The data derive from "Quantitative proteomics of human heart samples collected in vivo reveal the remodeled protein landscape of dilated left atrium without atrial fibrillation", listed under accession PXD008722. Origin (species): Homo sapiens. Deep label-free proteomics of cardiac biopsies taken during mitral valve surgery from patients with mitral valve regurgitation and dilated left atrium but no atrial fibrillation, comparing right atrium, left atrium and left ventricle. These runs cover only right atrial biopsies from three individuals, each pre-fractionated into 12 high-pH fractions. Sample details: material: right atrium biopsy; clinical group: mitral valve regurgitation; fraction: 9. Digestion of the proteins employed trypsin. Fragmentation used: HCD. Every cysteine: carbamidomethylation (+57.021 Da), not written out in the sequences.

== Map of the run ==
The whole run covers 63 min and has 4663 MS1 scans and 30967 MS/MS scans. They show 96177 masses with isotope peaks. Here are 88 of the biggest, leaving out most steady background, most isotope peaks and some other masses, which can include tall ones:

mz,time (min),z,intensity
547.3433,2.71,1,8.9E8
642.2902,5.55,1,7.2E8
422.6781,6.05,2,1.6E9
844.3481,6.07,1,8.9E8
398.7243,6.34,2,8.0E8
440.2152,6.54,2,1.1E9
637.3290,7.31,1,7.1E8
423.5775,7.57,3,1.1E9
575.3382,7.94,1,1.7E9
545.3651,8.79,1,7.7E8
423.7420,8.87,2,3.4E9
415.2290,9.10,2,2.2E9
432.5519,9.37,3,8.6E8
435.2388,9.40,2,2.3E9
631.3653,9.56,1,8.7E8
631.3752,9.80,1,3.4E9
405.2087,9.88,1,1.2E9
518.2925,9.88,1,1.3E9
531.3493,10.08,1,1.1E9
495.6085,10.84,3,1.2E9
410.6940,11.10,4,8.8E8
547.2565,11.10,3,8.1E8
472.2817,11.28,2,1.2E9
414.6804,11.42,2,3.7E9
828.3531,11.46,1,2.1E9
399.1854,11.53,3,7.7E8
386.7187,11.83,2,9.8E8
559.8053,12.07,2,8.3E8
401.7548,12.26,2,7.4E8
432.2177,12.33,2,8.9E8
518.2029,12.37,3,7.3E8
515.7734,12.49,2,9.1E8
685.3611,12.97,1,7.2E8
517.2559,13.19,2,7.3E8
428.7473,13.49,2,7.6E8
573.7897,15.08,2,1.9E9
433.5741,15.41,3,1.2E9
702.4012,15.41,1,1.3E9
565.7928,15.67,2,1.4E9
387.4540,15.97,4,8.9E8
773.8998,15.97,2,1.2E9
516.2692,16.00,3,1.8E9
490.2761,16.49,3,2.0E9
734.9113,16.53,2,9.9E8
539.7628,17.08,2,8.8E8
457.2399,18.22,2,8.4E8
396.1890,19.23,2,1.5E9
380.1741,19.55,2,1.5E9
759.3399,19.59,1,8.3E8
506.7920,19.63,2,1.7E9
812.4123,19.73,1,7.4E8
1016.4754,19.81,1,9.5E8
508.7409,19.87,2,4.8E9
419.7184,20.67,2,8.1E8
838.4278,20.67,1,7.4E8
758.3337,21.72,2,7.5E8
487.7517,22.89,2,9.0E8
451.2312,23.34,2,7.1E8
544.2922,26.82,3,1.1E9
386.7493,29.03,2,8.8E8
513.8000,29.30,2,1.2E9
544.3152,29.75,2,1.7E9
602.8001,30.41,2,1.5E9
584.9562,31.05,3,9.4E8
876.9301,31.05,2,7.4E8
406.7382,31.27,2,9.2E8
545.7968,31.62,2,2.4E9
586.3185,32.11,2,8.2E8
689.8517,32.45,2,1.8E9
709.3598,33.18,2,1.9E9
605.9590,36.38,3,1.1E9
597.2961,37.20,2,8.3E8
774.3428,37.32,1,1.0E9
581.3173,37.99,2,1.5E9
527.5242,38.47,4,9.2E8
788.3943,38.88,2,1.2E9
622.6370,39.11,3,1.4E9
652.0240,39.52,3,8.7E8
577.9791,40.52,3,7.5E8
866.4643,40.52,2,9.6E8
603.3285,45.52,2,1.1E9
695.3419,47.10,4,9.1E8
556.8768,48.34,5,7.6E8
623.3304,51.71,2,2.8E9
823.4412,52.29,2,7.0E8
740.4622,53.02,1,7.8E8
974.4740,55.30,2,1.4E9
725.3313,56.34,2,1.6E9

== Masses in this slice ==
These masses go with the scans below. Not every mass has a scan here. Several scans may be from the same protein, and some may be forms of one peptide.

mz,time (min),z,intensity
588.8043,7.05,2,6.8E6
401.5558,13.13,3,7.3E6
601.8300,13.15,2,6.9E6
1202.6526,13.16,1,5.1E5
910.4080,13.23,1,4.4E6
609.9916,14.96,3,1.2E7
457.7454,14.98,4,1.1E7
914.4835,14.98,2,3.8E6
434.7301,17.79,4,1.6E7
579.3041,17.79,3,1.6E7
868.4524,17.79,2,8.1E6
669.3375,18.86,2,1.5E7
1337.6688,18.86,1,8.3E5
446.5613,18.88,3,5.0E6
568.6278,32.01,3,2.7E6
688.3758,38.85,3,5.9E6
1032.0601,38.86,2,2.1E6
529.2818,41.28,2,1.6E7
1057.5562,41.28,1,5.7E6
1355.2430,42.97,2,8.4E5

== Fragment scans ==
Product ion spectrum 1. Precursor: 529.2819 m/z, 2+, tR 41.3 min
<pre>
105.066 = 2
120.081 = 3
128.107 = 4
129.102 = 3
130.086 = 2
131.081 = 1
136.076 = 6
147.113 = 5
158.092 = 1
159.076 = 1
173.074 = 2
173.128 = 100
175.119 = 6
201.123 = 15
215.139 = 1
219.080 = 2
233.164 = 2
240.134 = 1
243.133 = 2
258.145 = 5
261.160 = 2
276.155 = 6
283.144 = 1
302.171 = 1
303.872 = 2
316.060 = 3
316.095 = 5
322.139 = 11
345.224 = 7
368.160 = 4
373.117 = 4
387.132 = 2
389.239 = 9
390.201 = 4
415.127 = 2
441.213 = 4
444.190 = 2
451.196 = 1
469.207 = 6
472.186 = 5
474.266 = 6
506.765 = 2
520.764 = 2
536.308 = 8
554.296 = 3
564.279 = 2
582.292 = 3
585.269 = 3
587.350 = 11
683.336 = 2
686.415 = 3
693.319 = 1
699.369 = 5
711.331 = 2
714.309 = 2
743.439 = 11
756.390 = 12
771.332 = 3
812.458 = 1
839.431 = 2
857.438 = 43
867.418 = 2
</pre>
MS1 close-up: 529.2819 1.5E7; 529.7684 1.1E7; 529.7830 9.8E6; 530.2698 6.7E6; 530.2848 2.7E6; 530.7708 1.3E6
Proposed peptide: SITGYFLEK
Confidence: almost certain
Fragment matches: 120.08 -> Imm-F, 129.10 -> y1-H2O, 130.09 -> y1-NH3, 131.08 -> internal-TG-CO, 136.08 -> Imm-Y, 147.11 -> y1, 159.08 -> internal-TG, 173.13 -> a2, 201.12 -> b2, 215.14 -> internal-IT, 233.16 -> internal-FL-CO, 243.13 -> internal-LE, 258.15 -> y2-H2O, 261.16 -> internal-FL, 276.16 -> y2, 302.17 -> b3, 322.14 -> internal-TGY, 368.16 -> internal-GYF, 389.24 -> y3, 390.20 -> internal-FLE, 469.21 -> internal-TGYF, 520.76 -> precursor-NH3 2+, 536.31 -> y4, 699.37 -> y5, 756.39 -> y6, 839.43 -> y7-H2O, 857.44 -> y7

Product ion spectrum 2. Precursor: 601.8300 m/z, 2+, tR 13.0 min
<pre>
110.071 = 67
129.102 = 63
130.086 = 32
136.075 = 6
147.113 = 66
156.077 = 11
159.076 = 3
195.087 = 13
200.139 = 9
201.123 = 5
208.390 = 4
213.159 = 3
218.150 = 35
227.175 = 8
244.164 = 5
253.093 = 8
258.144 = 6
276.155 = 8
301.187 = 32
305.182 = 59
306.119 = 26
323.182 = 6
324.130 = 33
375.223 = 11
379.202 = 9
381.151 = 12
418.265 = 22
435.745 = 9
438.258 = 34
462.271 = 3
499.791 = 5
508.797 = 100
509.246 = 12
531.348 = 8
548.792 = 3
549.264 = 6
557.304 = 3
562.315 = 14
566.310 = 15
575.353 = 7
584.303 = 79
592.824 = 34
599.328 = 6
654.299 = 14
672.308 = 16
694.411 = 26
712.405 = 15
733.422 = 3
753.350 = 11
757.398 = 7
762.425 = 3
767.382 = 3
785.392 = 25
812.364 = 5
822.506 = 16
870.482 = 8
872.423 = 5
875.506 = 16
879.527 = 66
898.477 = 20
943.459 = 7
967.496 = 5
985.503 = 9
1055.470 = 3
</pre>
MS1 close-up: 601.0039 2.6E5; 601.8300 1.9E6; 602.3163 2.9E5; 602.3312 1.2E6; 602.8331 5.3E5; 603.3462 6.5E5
Proposed peptide: ADHGKYIISAK
Confidence: almost certain
Fragment matches: 110.07 -> Imm-H, 129.10 -> y1-H2O, 130.09 -> y1-NH3, 136.08 -> Imm-Y, 147.11 -> y1, 159.08 -> a2, 195.09 -> internal-HG, 200.14 -> y2-H2O, 201.12 -> y2-NH3, 218.15 -> y2, 227.18 -> internal-II, 253.09 -> internal-DH, 305.18 -> y3, 306.12 -> b3-H2O, 323.18 -> internal-HGK, 324.13 -> b3, 381.15 -> b4, 418.27 -> y4, 462.27 -> internal-GKYI, 499.79 -> y9-H2O 2+, 508.80 -> y9 2+, 509.25 -> b5, 531.35 -> y5, 557.30 -> y10-H2O 2+, 566.31 -> y10 2+, 592.82 -> precursor-H2O 2+, 654.30 -> b6-H2O, 672.31 -> b6, 694.41 -> y6, 757.40 -> a7, 767.38 -> b7-H2O, 785.39 -> b7, 822.51 -> y7, 870.48 -> a8, 879.53 -> y8, 898.48 -> b8, 967.50 -> b9-H2O, 985.50 -> b9

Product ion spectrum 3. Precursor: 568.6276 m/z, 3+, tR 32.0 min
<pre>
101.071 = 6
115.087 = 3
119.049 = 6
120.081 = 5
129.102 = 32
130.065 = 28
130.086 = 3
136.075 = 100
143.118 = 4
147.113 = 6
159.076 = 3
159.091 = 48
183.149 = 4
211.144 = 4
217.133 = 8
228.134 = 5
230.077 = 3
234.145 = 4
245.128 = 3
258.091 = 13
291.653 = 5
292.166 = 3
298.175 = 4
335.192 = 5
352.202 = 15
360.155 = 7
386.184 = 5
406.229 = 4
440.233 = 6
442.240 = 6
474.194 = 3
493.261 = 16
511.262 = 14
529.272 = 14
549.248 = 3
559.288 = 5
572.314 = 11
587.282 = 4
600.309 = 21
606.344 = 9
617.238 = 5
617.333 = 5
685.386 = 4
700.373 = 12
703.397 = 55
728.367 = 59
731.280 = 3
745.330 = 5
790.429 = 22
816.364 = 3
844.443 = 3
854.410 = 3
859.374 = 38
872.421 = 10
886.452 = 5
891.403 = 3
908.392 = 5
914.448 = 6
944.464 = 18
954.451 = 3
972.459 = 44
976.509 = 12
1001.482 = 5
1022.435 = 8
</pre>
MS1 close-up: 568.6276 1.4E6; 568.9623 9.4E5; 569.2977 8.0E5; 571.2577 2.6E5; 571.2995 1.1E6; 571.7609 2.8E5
Proposed peptide: RDVASAQWSPLSATSK
Confidence: almost certain
Fragment matches: 101.07 -> Imm-Q, 129.10 -> y1-H2O, 130.09 -> y1-NH3, 147.11 -> y1, 159.08 -> internal-AS, 183.15 -> internal-PL-CO, 211.14 -> internal-PL, 234.15 -> y2, 291.65 -> b6-H2O 2+, 298.18 -> internal-SPL, 335.19 -> y3, 352.20 -> y7 2+, 386.18 -> internal-AQW, 406.23 -> y4, 442.24 -> b4, 493.26 -> y5, 511.26 -> b5-H2O, 529.27 -> b5, 572.31 -> a6, 600.31 -> b6, 606.34 -> y6, 685.39 -> y7-H2O, 700.37 -> a7, 703.40 -> y7, 728.37 -> b7, 790.43 -> y8, 886.45 -> a8, 914.45 -> b8, 976.51 -> y9, 1001.48 -> b9

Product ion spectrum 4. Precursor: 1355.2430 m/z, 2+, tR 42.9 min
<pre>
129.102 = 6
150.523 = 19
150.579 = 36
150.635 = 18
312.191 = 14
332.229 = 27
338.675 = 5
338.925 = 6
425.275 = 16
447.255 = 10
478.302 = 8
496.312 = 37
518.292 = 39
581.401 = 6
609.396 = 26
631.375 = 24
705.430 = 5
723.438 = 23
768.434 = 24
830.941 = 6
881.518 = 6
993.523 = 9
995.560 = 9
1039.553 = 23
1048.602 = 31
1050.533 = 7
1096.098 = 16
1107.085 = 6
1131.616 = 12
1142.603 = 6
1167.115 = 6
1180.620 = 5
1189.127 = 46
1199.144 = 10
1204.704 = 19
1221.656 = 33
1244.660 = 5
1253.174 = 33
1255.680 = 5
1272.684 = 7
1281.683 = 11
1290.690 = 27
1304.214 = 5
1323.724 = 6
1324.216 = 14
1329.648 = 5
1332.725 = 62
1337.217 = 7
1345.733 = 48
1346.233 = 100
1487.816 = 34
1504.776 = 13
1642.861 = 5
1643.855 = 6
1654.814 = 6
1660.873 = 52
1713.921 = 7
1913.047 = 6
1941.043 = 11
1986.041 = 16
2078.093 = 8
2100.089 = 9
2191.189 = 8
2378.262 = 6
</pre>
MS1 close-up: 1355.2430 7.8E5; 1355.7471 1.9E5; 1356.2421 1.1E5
Proposed peptide: TPILAINPIDRPGEPENLHIADKGK selected as M+1
Confidence: almost certain
Fragment matches: 129.10 -> y1-H2O, 312.19 -> b3, 332.23 -> y3, 425.28 -> b4, 447.26 -> y4, 478.30 -> b5-H2O, 496.31 -> b5, 518.29 -> y5, 581.40 -> a6, 609.40 -> b6, 631.38 -> y6, 705.43 -> b7-H2O, 723.44 -> b7, 768.43 -> y7, 830.94 -> y15 2+, 881.52 -> y8, 993.52 -> y18 2+, 995.56 -> y9, 1039.55 -> b19 2+, 1048.60 -> b10, 1096.10 -> b20 2+, 1107.09 -> y20 2+, 1131.62 -> b21 2+, 1142.60 -> y21 2+, 1180.62 -> b22-NH3 2+, 1189.13 -> b22 2+, 1199.14 -> y22 2+, 1204.70 -> b11, 1221.66 -> y11, 1244.66 -> b23-NH3 2+, 1253.17 -> b23 2+, 1255.68 -> y23 2+, 1272.68 -> b24-H2O 2+, 1281.68 -> b24 2+, 1304.21 -> y24 2+, 1345.73 -> precursor-H2O 2+, 1346.23 -> precursor-NH3 2+, 1487.82 -> b14, 1504.78 -> y14, 1642.86 -> y15-H2O, 1643.86 -> y15-NH3, 1660.87 -> y15, 1713.92 -> b16, 1913.05 -> a18, 1941.04 -> b18, 1986.04 -> y18, 2078.09 -> b19, 2100.09 -> y19, 2191.19 -> b20

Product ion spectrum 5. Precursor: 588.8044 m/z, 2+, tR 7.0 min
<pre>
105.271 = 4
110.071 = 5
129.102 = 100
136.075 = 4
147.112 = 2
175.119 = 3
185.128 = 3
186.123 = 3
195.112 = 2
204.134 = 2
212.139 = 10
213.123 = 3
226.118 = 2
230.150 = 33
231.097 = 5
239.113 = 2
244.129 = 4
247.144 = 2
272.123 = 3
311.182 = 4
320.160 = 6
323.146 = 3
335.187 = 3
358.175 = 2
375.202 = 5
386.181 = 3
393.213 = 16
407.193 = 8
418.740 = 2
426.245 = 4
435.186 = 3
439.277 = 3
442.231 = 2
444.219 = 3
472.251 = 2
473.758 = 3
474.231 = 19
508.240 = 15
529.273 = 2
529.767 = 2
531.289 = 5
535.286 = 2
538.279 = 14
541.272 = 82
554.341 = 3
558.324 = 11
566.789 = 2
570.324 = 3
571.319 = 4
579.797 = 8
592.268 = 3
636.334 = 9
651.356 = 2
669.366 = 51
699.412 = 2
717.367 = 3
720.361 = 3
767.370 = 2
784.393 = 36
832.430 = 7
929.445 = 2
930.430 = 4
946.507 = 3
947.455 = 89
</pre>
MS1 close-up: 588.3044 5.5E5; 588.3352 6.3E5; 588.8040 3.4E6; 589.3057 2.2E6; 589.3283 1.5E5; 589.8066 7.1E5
Proposed peptide: TKYDKPGRPD
Confidence: almost certain
Fragment matches: 136.08 -> Imm-Y, 212.14 -> b2-H2O, 213.12 -> b2-NH3, 230.15 -> b2, 231.10 -> y2, 244.13 -> internal-DK, 311.18 -> internal-PGR, 335.19 -> y6 2+, 375.20 -> b3-H2O, 393.21 -> b3, 407.19 -> internal-KYD, 439.28 -> internal-KPGR, 444.22 -> y4, 473.76 -> b8 2+, 474.23 -> y8 2+, 508.24 -> b4, 529.27 -> y9-H2O 2+, 529.77 -> y9-NH3 2+, 535.29 -> internal-KYDK, 538.28 -> y9 2+, 541.27 -> y5, 579.80 -> precursor-H2O 2+, 636.33 -> b5, 651.36 -> y6-H2O, 669.37 -> y6, 767.37 -> y7-NH3, 784.39 -> y7, 929.45 -> y8-H2O, 930.43 -> y8-NH3, 946.51 -> b8, 947.46 -> y8

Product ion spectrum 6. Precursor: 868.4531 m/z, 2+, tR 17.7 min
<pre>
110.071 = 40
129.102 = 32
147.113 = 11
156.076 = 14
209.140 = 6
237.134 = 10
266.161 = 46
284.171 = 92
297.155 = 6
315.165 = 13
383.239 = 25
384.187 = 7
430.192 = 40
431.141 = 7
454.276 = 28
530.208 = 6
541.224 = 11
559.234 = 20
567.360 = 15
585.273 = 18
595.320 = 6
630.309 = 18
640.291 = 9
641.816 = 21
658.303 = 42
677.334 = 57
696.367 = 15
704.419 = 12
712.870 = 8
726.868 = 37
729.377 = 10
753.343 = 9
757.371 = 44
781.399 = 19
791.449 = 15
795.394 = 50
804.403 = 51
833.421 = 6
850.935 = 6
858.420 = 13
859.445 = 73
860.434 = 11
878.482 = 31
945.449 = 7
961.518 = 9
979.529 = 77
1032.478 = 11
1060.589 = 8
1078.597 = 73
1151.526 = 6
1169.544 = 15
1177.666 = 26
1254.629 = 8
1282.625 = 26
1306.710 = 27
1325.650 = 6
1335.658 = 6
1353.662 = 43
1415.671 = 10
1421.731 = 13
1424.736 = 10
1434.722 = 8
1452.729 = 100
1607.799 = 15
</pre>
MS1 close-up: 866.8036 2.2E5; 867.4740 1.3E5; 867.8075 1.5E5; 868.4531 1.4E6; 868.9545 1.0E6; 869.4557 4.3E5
Proposed peptide: KGEDEVVTSSHLAVHK
Confidence: almost certain
Fragment matches: 110.07 -> Imm-H, 129.10 -> y1-H2O, 147.11 -> y1, 209.14 -> internal-VH-CO, 237.13 -> internal-VH, 266.16 -> y2-H2O, 284.17 -> y2, 297.16 -> b3-H2O, 315.17 -> b3, 383.24 -> y3, 430.19 -> b4, 431.14 -> internal-GEDE, 454.28 -> y4, 541.22 -> b5-H2O, 559.23 -> b5, 567.36 -> y5, 585.27 -> b11 2+, 630.31 -> a6, 640.29 -> b6-H2O, 641.82 -> b12 2+, 658.30 -> b6, 677.33 -> b13 2+, 704.42 -> y6, 726.87 -> b14 2+, 729.38 -> a7, 757.37 -> b7, 791.45 -> y7, 795.39 -> b15 2+, 804.40 -> y15 2+, 858.42 -> b8, 859.45 -> precursor-H2O 2+, 878.48 -> y8, 945.45 -> b9, 961.52 -> y9-H2O, 979.53 -> y9, 1032.48 -> b10, 1060.59 -> y10-H2O, 1078.60 -> y10, 1151.53 -> b11-H2O, 1169.54 -> b11, 1177.67 -> y11, 1254.63 -> a12, 1282.63 -> b12, 1306.71 -> y12, 1335.66 -> b13-H2O, 1353.66 -> b13, 1421.73 -> y13, 1424.74 -> a14, 1434.72 -> b14-H2O, 1452.73 -> b14, 1607.80 -> y15

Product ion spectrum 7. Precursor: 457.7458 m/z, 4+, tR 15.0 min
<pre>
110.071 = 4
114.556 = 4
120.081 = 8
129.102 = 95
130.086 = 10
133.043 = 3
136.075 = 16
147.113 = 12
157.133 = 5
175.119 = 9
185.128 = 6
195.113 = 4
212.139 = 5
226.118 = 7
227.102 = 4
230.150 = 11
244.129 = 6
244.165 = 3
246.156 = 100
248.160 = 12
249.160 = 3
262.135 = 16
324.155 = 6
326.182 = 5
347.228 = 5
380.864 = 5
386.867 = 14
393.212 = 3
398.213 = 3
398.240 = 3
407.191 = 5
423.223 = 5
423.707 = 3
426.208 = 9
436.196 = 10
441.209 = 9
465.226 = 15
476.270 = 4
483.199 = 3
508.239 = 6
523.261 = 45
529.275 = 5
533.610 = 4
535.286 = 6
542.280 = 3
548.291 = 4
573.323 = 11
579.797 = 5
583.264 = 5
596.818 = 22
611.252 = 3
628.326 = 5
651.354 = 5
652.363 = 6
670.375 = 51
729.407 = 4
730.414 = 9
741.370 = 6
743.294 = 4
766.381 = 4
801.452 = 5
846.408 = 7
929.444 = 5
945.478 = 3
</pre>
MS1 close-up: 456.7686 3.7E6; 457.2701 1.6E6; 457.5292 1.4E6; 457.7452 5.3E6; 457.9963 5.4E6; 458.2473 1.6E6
Relative to scan 5, this peptide measures about 651.36 Da heavier. Recurring here: that scan's b2, b3 and b4.
Proposed peptide: TKYDKPGRPDPPEVTK
Confidence: almost certain
Fragment matches: 129.10 -> y1-H2O, 130.09 -> y1-NH3, 136.08 -> Imm-Y, 147.11 -> y1, 212.14 -> b2-H2O, 230.15 -> b2, 248.16 -> y2, 324.16 -> internal-PPE, 347.23 -> y3, 386.87 -> b10 3+, 393.21 -> b3, 398.21 -> y11 3+, 407.19 -> internal-KYD, 423.22 -> internal-PPEV, 426.21 -> internal-GRPD, 476.27 -> y4, 508.24 -> b4, 523.26 -> internal-PGRPD, 533.61 -> y14 3+, 535.29 -> internal-KYDK, 548.29 -> y10 2+, 573.32 -> y5, 579.80 -> b10 2+, 596.82 -> y11 2+, 628.33 -> b11 2+, 652.36 -> y6-H2O, 670.38 -> y6, 741.37 -> b13 2+

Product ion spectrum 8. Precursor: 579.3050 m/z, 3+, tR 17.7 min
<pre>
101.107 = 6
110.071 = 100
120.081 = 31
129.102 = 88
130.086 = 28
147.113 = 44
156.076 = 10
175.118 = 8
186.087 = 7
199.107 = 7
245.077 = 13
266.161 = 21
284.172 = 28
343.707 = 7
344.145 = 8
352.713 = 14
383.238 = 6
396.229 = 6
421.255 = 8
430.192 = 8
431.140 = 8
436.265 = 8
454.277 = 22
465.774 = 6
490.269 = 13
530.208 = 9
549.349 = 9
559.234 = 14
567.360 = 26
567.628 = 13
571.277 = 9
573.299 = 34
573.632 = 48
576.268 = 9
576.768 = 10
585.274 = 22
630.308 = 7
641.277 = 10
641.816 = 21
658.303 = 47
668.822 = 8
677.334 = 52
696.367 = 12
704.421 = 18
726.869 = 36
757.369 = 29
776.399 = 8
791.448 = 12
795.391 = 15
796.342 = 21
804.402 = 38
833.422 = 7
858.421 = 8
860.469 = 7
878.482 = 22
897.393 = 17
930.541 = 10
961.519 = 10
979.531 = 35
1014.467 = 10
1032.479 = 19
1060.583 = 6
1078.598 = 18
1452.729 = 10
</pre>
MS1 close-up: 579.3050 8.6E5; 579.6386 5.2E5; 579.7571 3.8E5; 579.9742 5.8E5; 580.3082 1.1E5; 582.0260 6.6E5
The same neutral mass as scan 6, in a different charge state and at about the same time. The peaks in common include scan 6's y4, y5, y6, y7, y8, y9, y10 and y15 2+.
Proposed peptide: KGEDEVVTSSHLAVHK
Confidence: almost certain
Fragment matches: 101.11 -> a1, 110.07 -> Imm-H, 129.10 -> y1-H2O, 130.09 -> y1-NH3, 147.11 -> y1, 245.08 -> internal-ED, 266.16 -> y2-H2O, 284.17 -> y2, 344.15 -> internal-DEV, 352.71 -> y6 2+, 383.24 -> y3, 396.23 -> y7 2+, 421.26 -> internal-HLAV, 430.19 -> b4, 431.14 -> internal-GEDE, 436.27 -> y4-H2O, 454.28 -> y4, 490.27 -> y9 2+, 559.23 -> b5, 567.36 -> y5, 573.30 -> precursor-H2O 3+, 573.63 -> precursor-NH3 3+, 576.27 -> b11-H2O 2+, 576.77 -> b11-H2O 2+ isotope, 585.27 -> b11 2+, 630.31 -> a6, 641.28 -> b6-NH3, 641.82 -> b12 2+, 658.30 -> b6, 668.82 -> b13-NH3 2+, 677.33 -> b13 2+, 704.42 -> y6, 726.87 -> b14 2+, 757.37 -> b7, 791.45 -> y7, 795.39 -> b15 2+, 804.40 -> y15 2+, 858.42 -> b8, 860.47 -> y8-H2O, 878.48 -> y8, 961.52 -> y9-H2O, 979.53 -> y9, 1014.47 -> b10-H2O, 1032.48 -> b10, 1060.58 -> y10-H2O, 1078.60 -> y10, 1452.73 -> b14

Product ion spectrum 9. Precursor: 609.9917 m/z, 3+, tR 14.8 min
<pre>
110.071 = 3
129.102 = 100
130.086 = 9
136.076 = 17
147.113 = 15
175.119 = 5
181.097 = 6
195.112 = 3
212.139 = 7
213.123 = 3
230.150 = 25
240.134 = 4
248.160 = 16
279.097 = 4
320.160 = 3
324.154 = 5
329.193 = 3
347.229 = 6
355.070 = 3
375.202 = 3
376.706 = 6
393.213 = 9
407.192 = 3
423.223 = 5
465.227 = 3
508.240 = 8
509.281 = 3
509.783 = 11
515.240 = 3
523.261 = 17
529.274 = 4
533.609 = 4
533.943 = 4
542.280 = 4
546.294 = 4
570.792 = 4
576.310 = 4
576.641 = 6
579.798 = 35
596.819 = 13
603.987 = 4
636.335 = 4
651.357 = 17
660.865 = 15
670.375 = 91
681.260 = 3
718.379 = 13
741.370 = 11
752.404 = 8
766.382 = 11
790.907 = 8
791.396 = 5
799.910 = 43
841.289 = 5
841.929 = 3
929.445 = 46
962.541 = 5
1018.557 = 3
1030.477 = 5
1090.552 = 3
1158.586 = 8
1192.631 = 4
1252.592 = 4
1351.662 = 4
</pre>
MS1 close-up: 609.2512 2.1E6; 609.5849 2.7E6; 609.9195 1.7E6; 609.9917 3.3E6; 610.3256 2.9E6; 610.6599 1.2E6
Same neutral mass as scan 7, at another charge and at about the same time. Recurring here: scan 7's b10 2+, b13 2+, y1, y2, y3, y6, y11 2+ and y14 3+.
Proposed peptide: TKYDKPGRPDPPEVTK
Confidence: almost certain
Fragment matches: 129.10 -> y1-H2O, 130.09 -> y1-NH3, 136.08 -> Imm-Y, 147.11 -> y1, 195.11 -> internal-PP, 212.14 -> b2-H2O, 213.12 -> b2-NH3, 230.15 -> b2, 248.16 -> y2, 279.10 -> internal-YD, 324.15 -> internal-PPE, 347.23 -> y3, 375.20 -> b3-H2O, 393.21 -> b3, 407.19 -> internal-KYD, 423.22 -> internal-PPEV, 508.24 -> b4, 523.26 -> internal-PGRPD, 533.61 -> y14 3+, 533.94 -> y14 3+ isotope, 570.79 -> b10-H2O 2+, 576.31 -> y15 3+, 576.64 -> y15 3+ isotope, 579.80 -> b10 2+, 596.82 -> y11 2+, 603.99 -> precursor-H2O 3+, 636.34 -> b5, 660.87 -> y12 2+, 670.38 -> y6, 718.38 -> y13 2+, 741.37 -> b13 2+, 790.91 -> b14 2+, 791.40 -> y14-NH3 2+, 799.91 -> y14 2+, 1158.59 -> b10, 1192.63 -> y11

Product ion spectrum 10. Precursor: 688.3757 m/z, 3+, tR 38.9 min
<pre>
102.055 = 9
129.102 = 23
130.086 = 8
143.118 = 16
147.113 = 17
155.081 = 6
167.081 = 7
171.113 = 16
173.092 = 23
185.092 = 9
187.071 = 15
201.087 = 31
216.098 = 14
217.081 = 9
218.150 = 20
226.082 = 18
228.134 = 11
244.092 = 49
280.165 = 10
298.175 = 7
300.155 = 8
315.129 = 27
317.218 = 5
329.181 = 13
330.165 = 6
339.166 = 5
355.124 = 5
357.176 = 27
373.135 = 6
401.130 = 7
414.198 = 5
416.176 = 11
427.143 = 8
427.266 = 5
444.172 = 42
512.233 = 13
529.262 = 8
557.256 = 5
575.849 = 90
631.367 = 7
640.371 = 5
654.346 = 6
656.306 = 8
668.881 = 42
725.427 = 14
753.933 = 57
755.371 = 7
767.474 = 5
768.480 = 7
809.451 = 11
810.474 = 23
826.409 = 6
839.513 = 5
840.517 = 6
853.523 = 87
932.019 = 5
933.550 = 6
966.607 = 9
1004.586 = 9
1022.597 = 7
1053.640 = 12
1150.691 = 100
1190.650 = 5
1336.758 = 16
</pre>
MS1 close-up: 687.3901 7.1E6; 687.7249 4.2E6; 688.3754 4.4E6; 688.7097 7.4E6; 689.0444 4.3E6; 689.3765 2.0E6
Proposed peptide: AENEIGIGEPSLPSRPVVAK
Confidence: almost certain
Fragment matches: 102.06 -> Imm-E, 129.10 -> y1-H2O, 130.09 -> y1-NH3, 143.12 -> internal-IG-CO, 147.11 -> y1, 167.08 -> internal-PS-H2O, 171.11 -> internal-IG, 173.09 -> a2, 185.09 -> internal-PS, 187.07 -> internal-GE, 201.09 -> b2, 216.10 -> internal-EN-CO, 218.15 -> y2, 226.08 -> internal-EN-H2O, 228.13 -> internal-GIG, 244.09 -> internal-EN, 280.17 -> internal-PSL-H2O, 298.18 -> internal-PSL, 300.16 -> internal-EIG, 315.13 -> b3, 317.22 -> y3, 339.17 -> internal-NEI-H2O, 355.12 -> internal-ENE-H2O, 357.18 -> internal-NEI, 373.14 -> internal-ENE, 414.20 -> internal-NEIG, 416.18 -> a4, 427.14 -> b4-NH3, 427.27 -> y8 2+, 444.17 -> b4, 529.26 -> a5, 557.26 -> b5, 575.85 -> y11 2+, 631.37 -> y12-H2O 2+, 640.37 -> y12 2+, 668.88 -> y13 2+, 725.43 -> y14 2+, 753.93 -> y15 2+, 810.47 -> y16 2+, 853.52 -> y8, 932.02 -> y18 2+, 966.61 -> y9, 1053.64 -> y10, 1150.69 -> y11, 1336.76 -> y13

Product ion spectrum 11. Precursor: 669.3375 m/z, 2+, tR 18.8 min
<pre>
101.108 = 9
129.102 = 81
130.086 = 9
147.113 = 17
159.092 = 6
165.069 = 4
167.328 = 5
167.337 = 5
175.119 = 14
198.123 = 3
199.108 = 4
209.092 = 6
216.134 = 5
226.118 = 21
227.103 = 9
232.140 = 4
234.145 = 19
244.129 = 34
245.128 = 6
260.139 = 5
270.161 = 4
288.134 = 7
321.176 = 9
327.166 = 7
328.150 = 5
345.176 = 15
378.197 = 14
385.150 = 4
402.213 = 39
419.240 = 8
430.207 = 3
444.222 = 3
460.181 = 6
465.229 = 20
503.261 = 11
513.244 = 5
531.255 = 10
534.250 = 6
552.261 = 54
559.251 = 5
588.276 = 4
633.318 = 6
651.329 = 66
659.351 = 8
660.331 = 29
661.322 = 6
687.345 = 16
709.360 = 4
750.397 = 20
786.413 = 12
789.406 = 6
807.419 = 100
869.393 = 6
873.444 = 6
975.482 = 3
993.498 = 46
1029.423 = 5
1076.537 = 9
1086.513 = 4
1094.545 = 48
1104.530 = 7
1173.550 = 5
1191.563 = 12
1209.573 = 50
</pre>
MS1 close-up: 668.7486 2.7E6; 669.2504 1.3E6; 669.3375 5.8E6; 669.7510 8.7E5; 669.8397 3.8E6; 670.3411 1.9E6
Proposed peptide: KDTWGVVSSGSSK
Confidence: almost certain
Fragment matches: 101.11 -> a1, 129.10 -> y1-H2O, 130.09 -> y1-NH3, 147.11 -> y1, 159.09 -> Imm-W, 216.13 -> a2, 226.12 -> b2-H2O, 227.10 -> b2-NH3, 234.15 -> y2, 244.13 -> b2, 260.14 -> internal-TW-CO, 288.13 -> internal-TW, 321.18 -> y3, 327.17 -> b3-H2O, 328.15 -> b3-NH3, 345.18 -> b3, 378.20 -> y4, 444.22 -> internal-TWGV, 460.18 -> internal-DTWG, 465.23 -> y5, 503.26 -> a4, 513.24 -> b4-H2O, 531.26 -> b4, 534.25 -> y6-H2O, 552.26 -> y6, 588.28 -> b5, 633.32 -> y7-H2O, 651.33 -> y7, 659.35 -> a6, 660.33 -> precursor-H2O 2+, 687.35 -> b6, 750.40 -> y8, 786.41 -> b7, 789.41 -> y9-H2O, 807.42 -> y9, 873.44 -> b8, 975.48 -> y10-H2O, 993.50 -> y10, 1076.54 -> y11-H2O, 1086.51 -> b11-H2O, 1094.55 -> y11, 1104.53 -> b11, 1173.55 -> b12-H2O, 1191.56 -> b12, 1209.57 -> y12

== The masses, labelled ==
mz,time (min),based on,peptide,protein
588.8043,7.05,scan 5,TKYDKPGRPD,TTN
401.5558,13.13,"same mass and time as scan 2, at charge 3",ADHGKYIISAK,TTN
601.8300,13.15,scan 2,ADHGKYIISAK,TTN
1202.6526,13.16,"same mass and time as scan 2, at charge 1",ADHGKYIISAK,TTN
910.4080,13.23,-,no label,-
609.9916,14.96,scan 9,TKYDKPGRPDPPEVTK,TTN
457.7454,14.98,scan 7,TKYDKPGRPDPPEVTK,TTN
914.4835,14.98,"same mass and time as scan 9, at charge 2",TKYDKPGRPDPPEVTK,TTN
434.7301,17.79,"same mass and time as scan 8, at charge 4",KGEDEVVTSSHLAVHK,TTN
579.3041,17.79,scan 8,KGEDEVVTSSHLAVHK,TTN
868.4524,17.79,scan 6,KGEDEVVTSSHLAVHK,TTN
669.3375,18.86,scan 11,KDTWGVVSSGSSK,TTN
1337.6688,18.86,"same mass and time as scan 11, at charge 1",KDTWGVVSSGSSK,TTN
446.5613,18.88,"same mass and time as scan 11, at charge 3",KDTWGVVSSGSSK,TTN
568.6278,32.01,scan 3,RDVASAQWSPLSATSK,TTN
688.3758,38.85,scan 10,AENEIGIGEPSLPSRPVVAK,TTN
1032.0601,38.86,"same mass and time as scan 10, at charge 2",AENEIGIGEPSLPSRPVVAK,TTN
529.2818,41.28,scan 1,SITGYFLEK,TTN
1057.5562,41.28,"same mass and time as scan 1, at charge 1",SITGYFLEK,TTN
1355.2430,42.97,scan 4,TPILAINPIDRPGEPENLHIADKGK selected as M+1,TTN

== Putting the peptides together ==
- Scans 1, 2, 3, 4, 5, 6, 7, 8, 9, 10 and 11: 9 peptides of Titin (TTN, Q8WZ42). These scans cover residues 18276-18291, 18575-18587, 18901-18911, 19017-19041, 19318-19333, 19353-19361, 19399-19418 and 19861-19876 of its 34350 residues.